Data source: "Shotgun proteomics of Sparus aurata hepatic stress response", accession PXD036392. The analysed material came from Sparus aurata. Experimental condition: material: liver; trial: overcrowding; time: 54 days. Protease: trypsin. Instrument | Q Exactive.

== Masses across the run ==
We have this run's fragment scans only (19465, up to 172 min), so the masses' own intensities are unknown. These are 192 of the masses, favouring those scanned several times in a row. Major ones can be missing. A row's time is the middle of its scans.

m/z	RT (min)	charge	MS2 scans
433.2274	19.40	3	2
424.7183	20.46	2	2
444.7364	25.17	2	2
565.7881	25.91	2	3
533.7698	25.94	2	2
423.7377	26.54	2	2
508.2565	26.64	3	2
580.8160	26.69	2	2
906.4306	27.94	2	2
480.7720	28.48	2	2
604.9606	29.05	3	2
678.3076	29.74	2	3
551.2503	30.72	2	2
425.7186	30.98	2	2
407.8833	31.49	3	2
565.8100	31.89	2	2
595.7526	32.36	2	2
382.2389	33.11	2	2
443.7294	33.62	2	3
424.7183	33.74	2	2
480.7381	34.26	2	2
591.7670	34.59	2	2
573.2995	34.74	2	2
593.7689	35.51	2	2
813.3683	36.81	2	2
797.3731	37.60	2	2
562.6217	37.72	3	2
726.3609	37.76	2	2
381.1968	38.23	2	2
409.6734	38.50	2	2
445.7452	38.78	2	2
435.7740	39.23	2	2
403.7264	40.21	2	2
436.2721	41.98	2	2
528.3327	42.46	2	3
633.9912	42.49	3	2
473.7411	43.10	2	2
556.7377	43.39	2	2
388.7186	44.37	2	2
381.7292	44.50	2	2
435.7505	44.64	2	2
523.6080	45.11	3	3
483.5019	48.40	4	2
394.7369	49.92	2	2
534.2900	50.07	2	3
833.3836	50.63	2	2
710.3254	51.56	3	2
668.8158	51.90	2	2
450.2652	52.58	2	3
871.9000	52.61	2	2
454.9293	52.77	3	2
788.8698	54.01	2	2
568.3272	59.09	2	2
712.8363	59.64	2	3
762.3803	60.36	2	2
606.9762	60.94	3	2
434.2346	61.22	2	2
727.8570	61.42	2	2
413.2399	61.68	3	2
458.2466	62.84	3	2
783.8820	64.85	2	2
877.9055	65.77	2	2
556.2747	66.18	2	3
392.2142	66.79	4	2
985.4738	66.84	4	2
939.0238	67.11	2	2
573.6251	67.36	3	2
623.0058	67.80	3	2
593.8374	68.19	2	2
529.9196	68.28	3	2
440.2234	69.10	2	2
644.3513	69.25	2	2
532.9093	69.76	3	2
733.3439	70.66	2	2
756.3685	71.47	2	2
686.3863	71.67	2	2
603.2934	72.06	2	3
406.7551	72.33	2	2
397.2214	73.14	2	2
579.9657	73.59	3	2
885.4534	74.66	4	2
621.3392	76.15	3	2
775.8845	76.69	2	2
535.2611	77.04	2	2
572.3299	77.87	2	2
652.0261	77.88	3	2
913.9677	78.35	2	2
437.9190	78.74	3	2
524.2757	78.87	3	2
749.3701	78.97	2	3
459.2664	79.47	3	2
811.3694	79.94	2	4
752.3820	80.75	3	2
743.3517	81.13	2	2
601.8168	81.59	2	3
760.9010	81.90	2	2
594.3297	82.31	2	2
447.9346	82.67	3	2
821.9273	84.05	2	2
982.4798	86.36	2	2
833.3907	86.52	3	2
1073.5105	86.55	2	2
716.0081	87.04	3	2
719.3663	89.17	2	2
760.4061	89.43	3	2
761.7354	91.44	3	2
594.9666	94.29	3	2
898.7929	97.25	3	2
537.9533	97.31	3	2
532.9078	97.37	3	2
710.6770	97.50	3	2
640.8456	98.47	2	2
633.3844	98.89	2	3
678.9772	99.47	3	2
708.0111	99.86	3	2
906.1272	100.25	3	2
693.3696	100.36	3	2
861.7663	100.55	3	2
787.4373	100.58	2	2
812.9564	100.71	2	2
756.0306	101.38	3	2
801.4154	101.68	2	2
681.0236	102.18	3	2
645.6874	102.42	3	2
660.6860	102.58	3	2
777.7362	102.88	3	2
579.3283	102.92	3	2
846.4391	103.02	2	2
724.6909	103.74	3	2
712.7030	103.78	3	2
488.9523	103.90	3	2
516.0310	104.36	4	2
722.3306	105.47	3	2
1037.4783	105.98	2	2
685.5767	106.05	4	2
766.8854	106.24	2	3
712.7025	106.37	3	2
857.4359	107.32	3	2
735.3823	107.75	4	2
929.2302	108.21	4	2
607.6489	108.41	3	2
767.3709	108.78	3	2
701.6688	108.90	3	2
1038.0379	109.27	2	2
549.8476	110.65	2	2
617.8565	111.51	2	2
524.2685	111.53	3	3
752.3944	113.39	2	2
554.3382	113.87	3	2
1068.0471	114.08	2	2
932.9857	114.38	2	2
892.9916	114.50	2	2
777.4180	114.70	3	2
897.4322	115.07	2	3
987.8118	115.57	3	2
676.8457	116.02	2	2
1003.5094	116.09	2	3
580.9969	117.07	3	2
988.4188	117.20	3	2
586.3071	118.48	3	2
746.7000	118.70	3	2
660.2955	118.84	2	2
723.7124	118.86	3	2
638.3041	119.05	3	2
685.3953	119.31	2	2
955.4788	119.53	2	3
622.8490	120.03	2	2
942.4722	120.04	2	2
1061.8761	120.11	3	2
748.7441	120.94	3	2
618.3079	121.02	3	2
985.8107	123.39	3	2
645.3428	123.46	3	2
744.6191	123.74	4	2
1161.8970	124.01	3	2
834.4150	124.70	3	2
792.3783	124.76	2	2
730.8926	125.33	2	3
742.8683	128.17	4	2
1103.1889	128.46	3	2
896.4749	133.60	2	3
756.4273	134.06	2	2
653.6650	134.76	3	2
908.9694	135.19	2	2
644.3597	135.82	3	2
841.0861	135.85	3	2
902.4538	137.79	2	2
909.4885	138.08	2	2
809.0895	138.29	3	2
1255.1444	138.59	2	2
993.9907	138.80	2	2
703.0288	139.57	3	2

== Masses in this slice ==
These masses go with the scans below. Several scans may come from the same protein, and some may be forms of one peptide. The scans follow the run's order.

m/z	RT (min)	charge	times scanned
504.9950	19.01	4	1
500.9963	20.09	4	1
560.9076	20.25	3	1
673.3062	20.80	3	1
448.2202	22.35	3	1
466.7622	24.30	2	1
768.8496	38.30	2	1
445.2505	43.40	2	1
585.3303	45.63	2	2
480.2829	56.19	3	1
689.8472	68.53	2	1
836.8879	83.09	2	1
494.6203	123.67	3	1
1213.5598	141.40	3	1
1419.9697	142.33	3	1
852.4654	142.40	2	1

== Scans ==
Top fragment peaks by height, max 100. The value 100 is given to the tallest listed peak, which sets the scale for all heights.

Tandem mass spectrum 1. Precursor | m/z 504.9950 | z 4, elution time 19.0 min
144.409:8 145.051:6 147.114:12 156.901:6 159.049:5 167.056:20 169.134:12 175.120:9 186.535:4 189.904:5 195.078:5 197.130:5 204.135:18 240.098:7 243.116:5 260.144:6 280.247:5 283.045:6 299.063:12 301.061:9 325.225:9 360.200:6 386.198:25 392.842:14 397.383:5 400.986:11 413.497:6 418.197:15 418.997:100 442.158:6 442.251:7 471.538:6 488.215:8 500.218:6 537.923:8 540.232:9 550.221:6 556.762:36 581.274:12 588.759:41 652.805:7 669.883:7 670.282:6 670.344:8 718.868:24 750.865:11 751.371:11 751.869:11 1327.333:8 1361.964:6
Peak assignments: y1 = 175.120 | b2-NH3 = 243.116 | b2 = 260.144 | int. PVK = 325.225 | y3 = 360.200 | y7-CH4SO²⁺ = 386.198 | y10³⁺ = 392.842 | y7²⁺ = 418.197 | b4-NH3 = 500.218 | y9²⁺ = 540.232 | y10-CH4SO²⁺ = 556.762 | y10²⁺ = 588.759 | y11²⁺ = 652.805 | int. PEDGRD = 670.282 | y13-CH4SO²⁺ = 718.868 | y13²⁺ = 750.865 | y13²⁺ 13C = 751.371 | y13²⁺ 13C2 = 751.869
Best hit: MKQEPVKPEDGRDM(ox)ANR - 0.99

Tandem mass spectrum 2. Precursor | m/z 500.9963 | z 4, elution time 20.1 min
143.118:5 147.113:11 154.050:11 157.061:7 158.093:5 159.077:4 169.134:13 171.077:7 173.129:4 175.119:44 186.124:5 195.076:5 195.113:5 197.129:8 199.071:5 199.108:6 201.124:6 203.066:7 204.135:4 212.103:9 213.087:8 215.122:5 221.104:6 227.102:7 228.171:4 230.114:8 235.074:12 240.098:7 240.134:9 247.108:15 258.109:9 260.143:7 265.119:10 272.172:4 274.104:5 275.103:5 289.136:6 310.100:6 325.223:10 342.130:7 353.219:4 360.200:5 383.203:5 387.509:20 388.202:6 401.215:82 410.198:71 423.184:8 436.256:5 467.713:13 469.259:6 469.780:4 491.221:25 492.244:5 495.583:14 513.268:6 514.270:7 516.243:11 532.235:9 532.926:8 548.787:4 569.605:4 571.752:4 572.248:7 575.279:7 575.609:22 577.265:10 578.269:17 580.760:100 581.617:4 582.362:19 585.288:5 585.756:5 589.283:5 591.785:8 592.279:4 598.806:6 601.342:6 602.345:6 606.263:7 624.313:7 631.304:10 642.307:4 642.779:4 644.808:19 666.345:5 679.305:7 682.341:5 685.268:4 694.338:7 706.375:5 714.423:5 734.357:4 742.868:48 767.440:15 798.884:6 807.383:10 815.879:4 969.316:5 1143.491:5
Against scan 1, this peptide measures about 15.99 Da lighter. The peaks in common include that scan's b2, y1 and y3. Moved by the same mass, divided by the ion's charge: that scan's y7²⁺ to 410.198, y9²⁺ to 532.235, y10²⁺ to 580.760, y10³⁺ to 387.509, y11²⁺ to 644.808.
Peak assignments: y1-NH3 = 158.093 | y1 = 175.119 | b2 = 260.143 | int. PVK = 325.223 | int. PED = 342.130 | y3 = 360.200 | y10³⁺ = 387.509 | b3 = 388.202 | y7²⁺ = 410.198 | y8²⁺ = 467.713 | y13³⁺ = 495.583 | y9²⁺ = 532.235 | y10-H2O²⁺ = 571.752 | y10-NH3²⁺ = 572.248 | y10²⁺ = 580.760 | y5 = 606.263 | y11²⁺ = 644.808 | int. PVKPED = 666.345 | y12²⁺ = 694.338 | y13-NH3²⁺ = 734.357 | y13²⁺ = 742.868 | y14-NH3²⁺ = 798.884 | y14²⁺ = 807.383 | y10-NH3 = 1143.491
Best hit: MKQEPVKPEDGRDMANR - 0.99

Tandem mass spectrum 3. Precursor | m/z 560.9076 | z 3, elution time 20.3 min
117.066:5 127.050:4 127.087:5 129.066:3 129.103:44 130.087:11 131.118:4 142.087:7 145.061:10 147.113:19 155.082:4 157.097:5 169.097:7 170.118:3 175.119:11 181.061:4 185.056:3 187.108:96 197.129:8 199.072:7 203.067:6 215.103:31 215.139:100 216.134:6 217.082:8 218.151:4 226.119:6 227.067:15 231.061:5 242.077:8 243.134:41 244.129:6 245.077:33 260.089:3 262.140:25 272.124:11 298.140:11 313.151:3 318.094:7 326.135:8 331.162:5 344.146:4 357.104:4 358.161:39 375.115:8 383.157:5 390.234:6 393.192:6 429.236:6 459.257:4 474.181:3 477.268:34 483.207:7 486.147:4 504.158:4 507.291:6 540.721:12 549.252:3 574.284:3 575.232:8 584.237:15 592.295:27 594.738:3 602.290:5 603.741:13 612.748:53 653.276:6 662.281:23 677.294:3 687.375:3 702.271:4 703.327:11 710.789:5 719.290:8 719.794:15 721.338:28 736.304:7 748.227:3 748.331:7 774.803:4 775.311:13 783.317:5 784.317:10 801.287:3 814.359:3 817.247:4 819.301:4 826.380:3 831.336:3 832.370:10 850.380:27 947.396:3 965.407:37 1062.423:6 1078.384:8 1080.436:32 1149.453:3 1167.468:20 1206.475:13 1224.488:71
Peak assignments: int. GS-CO = 117.066 | int. GS-H2O = 127.050 | y1-H2O = 129.103 | y1-NH3 = 130.087 | int. GS = 145.061 | y1 = 147.113 | int. VG = 157.097 | int. SD-H2O = 185.056 | y3-NH3²⁺ = 187.108 | int. SD = 203.067 | int. DV = 215.103 | a2 = 215.139 | int. SK = 216.134 | int. ED-CO = 217.082 | int. ED-H2O = 227.067 | int. DD = 231.061 | int. GSD-H2O = 242.077 | b2 = 243.134 | y2-H2O = 244.129 | int. ED = 245.077 | int. GSD = 260.089 | y2 = 262.140 | int. DVG = 272.124 | int. DSK-H2O = 313.151 | int. SDD = 318.094 | int. EDV-H2O = 326.135 | int. DSK = 331.162 | int. EDV = 344.146 | b3 = 358.161 | int. GSDD = 375.115 | y3 = 390.234 | y4-H2O = 459.257 | y4 = 477.268 | y8²⁺ = 483.207 | y9²⁺ = 540.721 | y5-H2O = 574.284 | y10-H2O²⁺ = 575.232 | y10²⁺ = 584.237 | y5 = 592.295 | y11-H2O²⁺ = 603.741 | y11²⁺ = 612.748 | y12-H2O²⁺ = 653.276 | y12²⁺ = 662.281 | y6-H2O = 703.327 | y13-H2O²⁺ = 710.789 | y13²⁺ = 719.794 | y6 = 721.338 | y14-H2O²⁺ = 775.311 | y14²⁺ = 784.317 | b8 = 831.336 | y7-H2O = 832.370 | y7 = 850.380 | y8-H2O = 947.396 | y8 = 965.407 | y9-H2O = 1062.423 | y9 = 1080.436 | y10-H2O = 1149.453 | y10 = 1167.468 | y11-H2O = 1206.475 | y11 = 1224.488
Best hit: IEDVGSDDEEDSKDK - 0.99

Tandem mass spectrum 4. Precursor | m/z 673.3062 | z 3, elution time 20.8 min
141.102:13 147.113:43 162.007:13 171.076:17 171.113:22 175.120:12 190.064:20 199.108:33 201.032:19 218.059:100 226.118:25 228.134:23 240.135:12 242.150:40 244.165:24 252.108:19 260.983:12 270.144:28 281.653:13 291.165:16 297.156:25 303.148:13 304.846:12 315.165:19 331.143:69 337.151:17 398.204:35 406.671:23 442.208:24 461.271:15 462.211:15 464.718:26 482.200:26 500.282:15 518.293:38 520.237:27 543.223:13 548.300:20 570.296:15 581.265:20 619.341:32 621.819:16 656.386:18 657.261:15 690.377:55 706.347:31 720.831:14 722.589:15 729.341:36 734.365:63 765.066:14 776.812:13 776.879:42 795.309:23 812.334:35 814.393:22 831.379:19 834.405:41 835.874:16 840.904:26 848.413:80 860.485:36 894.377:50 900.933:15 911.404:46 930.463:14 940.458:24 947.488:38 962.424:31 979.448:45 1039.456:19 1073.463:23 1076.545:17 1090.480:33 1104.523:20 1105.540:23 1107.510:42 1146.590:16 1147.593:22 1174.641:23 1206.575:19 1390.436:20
Peak assignments: y1 = 147.113 | int. GL = 171.113 | a2 = 190.064 | b2 = 218.059 | int. VQ = 228.134 | int. HN = 252.108 | a3 = 303.148 | y5-H2O²⁺ = 315.165 | b3 = 331.143 | b7²⁺ = 406.671 | int. TEHN = 482.200 | y4-H2O = 500.282 | y4 = 518.293 | b9²⁺ = 520.237 | b5-H2O = 543.223 | y12-NH3²⁺ = 720.831 | y12²⁺ = 729.341 | y6 = 734.365 | b7-NH3 = 795.309 | b7 = 812.334 | y7-NH3 = 831.379 | y14-NH3²⁺ = 835.874 | y7 = 848.413 | b8-NH3 = 894.377 | y15²⁺ = 900.933 | b8 = 911.404 | y8-NH3 = 962.424 | y8 = 979.448 | b9 = 1039.456 | y9-NH3 = 1090.480 | y9 = 1107.510 | y10 = 1206.575
Best hit: C(cam)GLTEHNVQMNSEENKK - 0.99

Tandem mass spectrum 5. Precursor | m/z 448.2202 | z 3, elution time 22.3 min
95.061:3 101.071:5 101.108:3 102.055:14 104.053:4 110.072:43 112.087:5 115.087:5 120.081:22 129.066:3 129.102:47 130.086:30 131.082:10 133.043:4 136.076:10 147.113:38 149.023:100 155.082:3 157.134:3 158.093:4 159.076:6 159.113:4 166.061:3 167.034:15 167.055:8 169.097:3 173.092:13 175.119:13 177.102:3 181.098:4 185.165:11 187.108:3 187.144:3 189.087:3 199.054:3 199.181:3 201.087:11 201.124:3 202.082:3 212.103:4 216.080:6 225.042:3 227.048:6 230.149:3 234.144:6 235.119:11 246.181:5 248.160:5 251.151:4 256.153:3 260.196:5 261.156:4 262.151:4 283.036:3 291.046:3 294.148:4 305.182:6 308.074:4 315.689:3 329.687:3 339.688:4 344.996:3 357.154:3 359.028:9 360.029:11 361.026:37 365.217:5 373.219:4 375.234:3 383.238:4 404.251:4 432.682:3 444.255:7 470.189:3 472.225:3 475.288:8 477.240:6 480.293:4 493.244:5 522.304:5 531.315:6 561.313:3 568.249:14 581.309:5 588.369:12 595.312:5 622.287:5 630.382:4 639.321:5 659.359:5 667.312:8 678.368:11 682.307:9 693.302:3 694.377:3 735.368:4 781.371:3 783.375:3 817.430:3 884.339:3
Peak assignments: imm(K) = 101.108 | imm(H) = 110.072 | imm(R-NH3) = 112.087 | y1-H2O = 129.102 | y1-NH3 = 130.086 | y1 = 147.113 | y4-NH3²⁺ = 173.092 | b2 = 189.087 | y2-H2O = 230.149 | y2 = 248.160 | y3 = 305.182 | b7-H2O = 735.368
Best hit: TSVGDRHNNGGTK - 0.35

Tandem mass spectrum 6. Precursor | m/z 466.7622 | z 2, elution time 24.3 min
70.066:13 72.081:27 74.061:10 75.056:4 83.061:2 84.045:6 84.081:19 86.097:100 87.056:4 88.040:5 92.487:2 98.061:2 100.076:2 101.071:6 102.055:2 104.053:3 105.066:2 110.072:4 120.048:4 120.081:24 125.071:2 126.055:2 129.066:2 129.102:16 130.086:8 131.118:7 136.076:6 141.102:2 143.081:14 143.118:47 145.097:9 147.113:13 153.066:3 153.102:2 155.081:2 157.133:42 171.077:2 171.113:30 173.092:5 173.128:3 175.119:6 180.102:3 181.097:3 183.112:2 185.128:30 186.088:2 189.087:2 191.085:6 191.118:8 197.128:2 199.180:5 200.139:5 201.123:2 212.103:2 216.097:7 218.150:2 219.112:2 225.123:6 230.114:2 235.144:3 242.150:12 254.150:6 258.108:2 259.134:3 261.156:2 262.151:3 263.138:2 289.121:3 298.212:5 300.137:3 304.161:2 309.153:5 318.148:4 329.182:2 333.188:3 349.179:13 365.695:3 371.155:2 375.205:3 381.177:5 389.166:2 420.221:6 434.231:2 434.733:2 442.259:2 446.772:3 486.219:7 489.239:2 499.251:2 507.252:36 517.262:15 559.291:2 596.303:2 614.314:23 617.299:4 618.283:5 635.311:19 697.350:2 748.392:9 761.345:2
Peak assignments: imm(Q-NH3) = 84.045 | imm(L/I) = 86.097 | imm(Q) = 101.071 | a2 = 157.133 | y1 = 175.119 | b2 = 185.128 | y2 = 262.151 | b3 = 298.212 | y6-H2O²⁺ = 309.153 | int. LQS = 329.182 | y3 = 333.188 | y7-H2O²⁺ = 365.695 | y4 = 420.221 | y5-H2O = 489.239 | y5 = 507.252 | y6-H2O = 617.299 | y6-NH3 = 618.283 | y6 = 635.311 | y7 = 748.392
Best hit: ALLQSSASR - 0.95

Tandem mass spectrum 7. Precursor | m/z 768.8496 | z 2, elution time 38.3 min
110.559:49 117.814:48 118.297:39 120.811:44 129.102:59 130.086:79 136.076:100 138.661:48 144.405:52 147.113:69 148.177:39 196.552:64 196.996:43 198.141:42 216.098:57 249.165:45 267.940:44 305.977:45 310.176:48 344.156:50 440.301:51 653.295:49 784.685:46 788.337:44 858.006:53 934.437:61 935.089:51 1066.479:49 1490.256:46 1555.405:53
Peak assignments: y1-H2O = 129.102 | y1-NH3 = 130.086 | imm(Y) = 136.076 | y1 = 147.113 | b2 = 216.098 | y2 = 310.176 | b3 = 344.156 | y8 = 934.437
Best hit: TNQQMHDMVAAYK - 0.90

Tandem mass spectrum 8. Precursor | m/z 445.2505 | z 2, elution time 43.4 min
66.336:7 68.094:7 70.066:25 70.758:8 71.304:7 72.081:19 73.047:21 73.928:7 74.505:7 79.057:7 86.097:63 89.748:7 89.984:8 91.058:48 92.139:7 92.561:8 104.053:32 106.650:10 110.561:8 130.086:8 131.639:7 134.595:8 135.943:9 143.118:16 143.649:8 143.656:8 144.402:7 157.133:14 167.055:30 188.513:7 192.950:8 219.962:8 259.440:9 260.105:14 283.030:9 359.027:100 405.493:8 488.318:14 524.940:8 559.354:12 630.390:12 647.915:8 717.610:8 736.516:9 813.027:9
Peak assignments: imm(V) = 72.081 | imm(L/I) = 86.097 | imm(M) = 104.053 | b3 = 260.105 | y4 = 488.318 | y5 = 559.354 | y6 = 630.390
Best hit: AGMAAVTLR - 0.90

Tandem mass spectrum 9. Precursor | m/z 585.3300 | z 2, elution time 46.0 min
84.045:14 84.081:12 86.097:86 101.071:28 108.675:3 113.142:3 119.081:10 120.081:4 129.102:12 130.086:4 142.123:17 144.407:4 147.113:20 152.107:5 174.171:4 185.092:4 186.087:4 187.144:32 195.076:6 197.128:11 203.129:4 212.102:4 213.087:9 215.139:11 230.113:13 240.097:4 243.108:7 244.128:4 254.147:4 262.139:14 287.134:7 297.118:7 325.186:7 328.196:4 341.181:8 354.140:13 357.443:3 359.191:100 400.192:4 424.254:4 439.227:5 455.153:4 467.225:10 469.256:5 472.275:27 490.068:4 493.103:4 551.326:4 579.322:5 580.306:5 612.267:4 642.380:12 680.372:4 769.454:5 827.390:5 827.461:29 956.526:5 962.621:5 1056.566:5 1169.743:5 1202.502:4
Peak assignments: imm(Q-NH3) = 84.045 | imm(K-NH3) = 84.081 | imm(L/I) = 86.097 | imm(Q) = 101.071 | y1-H2O = 129.102 | y1-NH3 = 130.086 | y1 = 147.113 | int. PD-CO = 185.092 | int. QG = 186.087 | a2 = 187.144 | b2-H2O = 197.128 | int. TQ-H2O = 212.102 | int. PD = 213.087 | b2 = 215.139 | int. TQ = 230.113 | int. GQG = 243.108 | y2-H2O = 244.128 | y2 = 262.139 | int. TQG = 287.134 | b3-H2O = 325.186 | y3-H2O = 341.181 | y3 = 359.191 | y9-H2O²⁺ = 469.256 | y4 = 472.275 | y6 = 642.380 | b7-H2O = 680.372 | y8 = 827.461 | y10 = 1056.566
Best hit: ITQGQGLLPDK - 0.99

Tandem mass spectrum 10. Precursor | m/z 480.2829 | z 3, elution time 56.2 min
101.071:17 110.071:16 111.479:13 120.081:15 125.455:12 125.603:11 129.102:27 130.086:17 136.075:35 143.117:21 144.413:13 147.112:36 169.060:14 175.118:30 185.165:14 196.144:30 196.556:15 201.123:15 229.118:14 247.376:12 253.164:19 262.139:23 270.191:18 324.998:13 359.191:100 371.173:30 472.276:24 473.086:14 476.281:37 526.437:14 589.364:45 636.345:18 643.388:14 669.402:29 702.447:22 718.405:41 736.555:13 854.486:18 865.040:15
Against scan 9, this peptide measures about 269.18 Da heavier. Recurring here: that scan's y1, y2, y3 and y4.
Peak assignments: imm(Q) = 101.071 | y1-H2O = 129.102 | y1-NH3 = 130.086 | y1 = 147.112 | b2-NH3 = 253.164 | y2 = 262.139 | b2 = 270.191 | y3 = 359.191 | y4 = 472.276 | b6 = 669.402 | b8 = 854.486
Best hit: IRITQGQGLLPDK - 0.99

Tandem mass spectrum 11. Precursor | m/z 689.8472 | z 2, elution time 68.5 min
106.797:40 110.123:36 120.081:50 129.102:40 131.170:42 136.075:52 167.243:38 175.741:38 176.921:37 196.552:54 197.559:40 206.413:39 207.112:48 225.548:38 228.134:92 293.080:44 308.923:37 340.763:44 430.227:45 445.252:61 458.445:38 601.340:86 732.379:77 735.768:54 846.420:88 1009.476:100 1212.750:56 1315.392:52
Peak assignments: imm(Y) = 136.075 | b3 = 228.134 | y4 = 445.252 | y6 = 601.340 | y7 = 732.379 | y8 = 846.420 | y9 = 1009.476
Best hit: GGIAAYNMGVGNVR - 0.90

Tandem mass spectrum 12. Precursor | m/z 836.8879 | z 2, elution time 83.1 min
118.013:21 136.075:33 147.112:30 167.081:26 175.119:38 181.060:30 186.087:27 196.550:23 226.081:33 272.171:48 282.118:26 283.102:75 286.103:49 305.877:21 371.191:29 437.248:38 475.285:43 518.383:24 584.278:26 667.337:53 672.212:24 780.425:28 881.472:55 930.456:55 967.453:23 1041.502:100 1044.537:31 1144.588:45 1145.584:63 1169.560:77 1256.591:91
Peak assignments: imm(Y) = 136.075 | y1 = 175.119 | b3-H2O = 286.103 | y3 = 437.248 | y5 = 667.337 | y6 = 780.425 | y7 = 881.472 | y8 = 1041.502 | y9 = 1169.560 | y10 = 1256.591
Best hit: ESSLSQC(cam)TLTEYVR - 0.90

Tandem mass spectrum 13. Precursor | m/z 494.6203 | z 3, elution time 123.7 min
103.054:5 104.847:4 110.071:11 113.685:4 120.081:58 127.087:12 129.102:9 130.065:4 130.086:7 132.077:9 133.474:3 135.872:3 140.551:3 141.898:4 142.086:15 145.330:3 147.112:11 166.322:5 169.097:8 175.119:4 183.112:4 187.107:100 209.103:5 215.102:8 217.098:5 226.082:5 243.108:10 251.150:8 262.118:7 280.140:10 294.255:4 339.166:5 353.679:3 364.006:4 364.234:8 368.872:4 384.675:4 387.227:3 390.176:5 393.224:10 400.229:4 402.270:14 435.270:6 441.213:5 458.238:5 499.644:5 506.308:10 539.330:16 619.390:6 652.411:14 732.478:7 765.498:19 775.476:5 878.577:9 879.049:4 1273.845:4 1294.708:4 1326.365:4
Peak assignments: imm(H) = 110.071 | imm(F) = 120.081 | y1-H2O = 129.102 | y1-NH3 = 130.086 | y1 = 147.112 | a2 = 187.107 | int. HA = 209.103 | b2 = 215.102 | int. NQ = 243.108 | int. IH = 251.150 | int. FN = 262.118 | int. HAA = 280.140 | int. LIH = 364.234 | int. FNQ = 390.176 | int. IHAA = 393.224 | y4 = 402.270 | int. LIHA = 435.270 | y5 = 539.330 | y6 = 652.411 | y7 = 765.498 | y8 = 878.577
Best hit: DVFNQLLIHAALK - 0.99

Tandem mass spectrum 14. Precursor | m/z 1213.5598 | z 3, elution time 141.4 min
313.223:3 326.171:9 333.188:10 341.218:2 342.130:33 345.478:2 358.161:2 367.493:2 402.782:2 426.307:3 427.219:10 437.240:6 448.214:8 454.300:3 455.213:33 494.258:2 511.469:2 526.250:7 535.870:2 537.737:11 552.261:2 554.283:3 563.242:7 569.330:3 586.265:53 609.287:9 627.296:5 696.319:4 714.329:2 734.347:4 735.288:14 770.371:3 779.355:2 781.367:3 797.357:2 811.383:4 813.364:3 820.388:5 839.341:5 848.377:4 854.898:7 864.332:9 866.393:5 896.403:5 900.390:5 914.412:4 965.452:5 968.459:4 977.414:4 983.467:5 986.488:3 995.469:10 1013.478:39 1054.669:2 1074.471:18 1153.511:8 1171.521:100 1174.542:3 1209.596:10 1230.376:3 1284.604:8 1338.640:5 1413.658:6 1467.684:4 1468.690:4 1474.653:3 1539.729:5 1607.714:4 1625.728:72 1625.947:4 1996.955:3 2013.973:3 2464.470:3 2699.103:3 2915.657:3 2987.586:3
Peak assignments: a4 = 313.223 | int. PVE = 326.171 | y3 = 333.188 | b4 = 341.218 | int. PDE = 342.130 | int. VEE = 358.161 | a5 = 426.307 | int. EIPP = 437.240 | y4 = 448.214 | b5 = 454.300 | int. PVEE = 455.213 | int. PPLEG = 494.258 | int. PVEEA = 526.250 | y10²⁺ = 537.737 | y5 = 563.242 | b6 = 569.330 | y11²⁺ = 586.265 | int. PPLEGD = 609.287 | int. PVEEAT = 627.296 | y7 = 735.288 | b8-H2O = 781.367 | y15²⁺ = 813.364 | y8 = 864.332 | b9-H2O = 896.403 | b9 = 914.412 | y9 = 977.414 | b10-H2O = 995.469 | b10 = 1013.478 | y10 = 1074.471 | y11-H2O = 1153.511 | y11 = 1171.521 | b12 = 1209.596 | y12 = 1284.604 | b13 = 1338.640 | y13 = 1413.658 | b14 = 1467.684 | b14 13C = 1468.690 | y15-H2O = 1607.714 | y15 = 1625.728
Best hit: LGLGIDDDDVPVEEATSTSVPDEIPPLEGDDDASR - 0.99

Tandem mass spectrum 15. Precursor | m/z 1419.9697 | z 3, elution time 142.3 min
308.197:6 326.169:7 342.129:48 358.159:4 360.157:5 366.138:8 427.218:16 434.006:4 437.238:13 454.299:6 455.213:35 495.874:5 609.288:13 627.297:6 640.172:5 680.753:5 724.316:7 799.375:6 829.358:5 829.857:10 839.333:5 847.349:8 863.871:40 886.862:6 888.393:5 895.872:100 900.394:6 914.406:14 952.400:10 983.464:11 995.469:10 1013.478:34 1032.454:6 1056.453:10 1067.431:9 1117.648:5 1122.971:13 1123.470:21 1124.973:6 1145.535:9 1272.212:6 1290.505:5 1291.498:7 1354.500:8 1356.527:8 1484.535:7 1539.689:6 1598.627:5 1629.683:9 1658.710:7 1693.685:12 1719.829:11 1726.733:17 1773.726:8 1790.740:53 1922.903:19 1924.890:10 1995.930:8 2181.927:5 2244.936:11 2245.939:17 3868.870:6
Relative to scan 14, this peptide measures about 619.23 Da heavier. Shared peaks include that scan's b5, b9 and b10. Moved by the same mass, divided by the ion's charge: that scan's y3 to 952.400 (y8 here), y4 to 1067.431 (y9 here), y7 to 1354.500 (y12 here), y10 to 1693.685 (y15 here), y10²⁺ to 847.349 (y15²⁺ here).
Peak assignments: int. IPP = 308.197 | int. PVE = 326.169 | int. PDE = 342.129 | int. VEE = 358.159 | int. EIPP = 437.238 | b5 = 454.299 | int. PVEE = 455.213 | int. PPLEGD = 609.288 | int. PVEEAT = 627.297 | b8 = 799.375 | y15²⁺ = 847.349 | y16-CH4SO²⁺ = 863.871 | y16-H2O²⁺ = 886.862 | y16²⁺ = 895.872 | b9 = 914.406 | y8 = 952.400 | b10-H2O = 995.469 | b10 = 1013.478 | y9 = 1067.431 | y20²⁺ = 1122.971 | y20²⁺ 13C = 1123.470 | y12-CH4SO = 1290.505 | y12-CH4SO 13C = 1291.498 | y12 = 1354.500 | y15-CH4SO = 1629.683 | y15 = 1693.685 | y16-CH4SO = 1726.733 | y16-NH3 = 1773.726 | y16 = 1790.740 | b20-H2O = 1995.930 | y20 = 2244.936 | y20 13C = 2245.939
Best hit: LGLGIDDDDVPVEEATSTSVPDEIPPLEGDDDASRM(ox)EEVD - 0.90

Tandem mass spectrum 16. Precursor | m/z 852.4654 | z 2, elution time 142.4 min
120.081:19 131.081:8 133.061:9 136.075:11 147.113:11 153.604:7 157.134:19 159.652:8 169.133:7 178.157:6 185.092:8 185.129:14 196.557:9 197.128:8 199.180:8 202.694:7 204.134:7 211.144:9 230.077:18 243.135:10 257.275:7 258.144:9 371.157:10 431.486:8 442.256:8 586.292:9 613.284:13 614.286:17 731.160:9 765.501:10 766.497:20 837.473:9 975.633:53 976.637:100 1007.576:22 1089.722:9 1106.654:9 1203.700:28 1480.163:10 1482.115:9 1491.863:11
Peak assignments: imm(Y) = 136.075 | y1 = 147.113 | a2 = 157.134 | b2 = 185.129 | y2-H2O = 258.144 | y7 = 837.473 | y9 = 1007.576 | y10 = 1106.654 | y11 = 1203.700
Best hit: ALNDSPVGLATYILEK - 0.90

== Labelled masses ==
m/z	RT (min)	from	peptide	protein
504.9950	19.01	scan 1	MKQEPVKPEDGRDM(ox)ANR	Ras homolog gene family, member Ab (A0A671YL65)
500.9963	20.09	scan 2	MKQEPVKPEDGRDMANR	Ras homolog gene family, member Ab (A0A671YL65)
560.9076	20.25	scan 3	IEDVGSDDEEDSKDK	HSP90AB1
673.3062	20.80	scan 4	C(cam)GLTEHNVQMNSEENKK	TES
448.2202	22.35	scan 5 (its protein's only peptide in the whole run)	TSVGDRHNNGGTK (only a guess)	ADCY8, if the peptide is right (rests on one peptide)
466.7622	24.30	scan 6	ALLQSSASR	pa2g4b
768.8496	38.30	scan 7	TNQQMHDMVAAYK	ANXA6
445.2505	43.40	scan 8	AGMAAVTLR	long-chain-fatty-acid--CoA ligase (A0A671VXI1)
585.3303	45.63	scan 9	ITQGQGLLPDK	Alcohol dehydrogenase class-3 (P79896)
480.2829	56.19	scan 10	IRITQGQGLLPDK	Alcohol dehydrogenase class-3 (P79896)
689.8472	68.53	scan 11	GGIAAYNMGVGNVR	Lysozyme g (A0A671VMJ6)
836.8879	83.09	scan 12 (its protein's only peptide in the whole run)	ESSLSQC(cam)TLTEYVR	SRCR domain-containing protein (A0A671VSK2) (rests on one peptide)
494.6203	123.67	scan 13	DVFNQLLIHAALK	TTC38
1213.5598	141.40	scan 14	LGLGIDDDDVPVEEATSTSVPDEIPPLEGDDDASR	HSP90AB1
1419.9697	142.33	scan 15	LGLGIDDDDVPVEEATSTSVPDEIPPLEGDDDASRM(ox)EEVD	HSP90AB1
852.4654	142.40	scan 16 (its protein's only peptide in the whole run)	ALNDSPVGLATYILEK	EPHX1 (rests on one peptide)

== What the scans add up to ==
- Scans 3, 14 and 15: 3 peptides of Heat shock protein 90, alpha (cytosolic), class B member 1 (HSP90AB1, A0A671UEE4). These scans cover residues 307-321 and 743-782 of its 782 residues.
- Scans 9 and 10: 2 peptides of Alcohol dehydrogenase class-3 (P79896). These scans cover residues 116-128 of its 376 residues.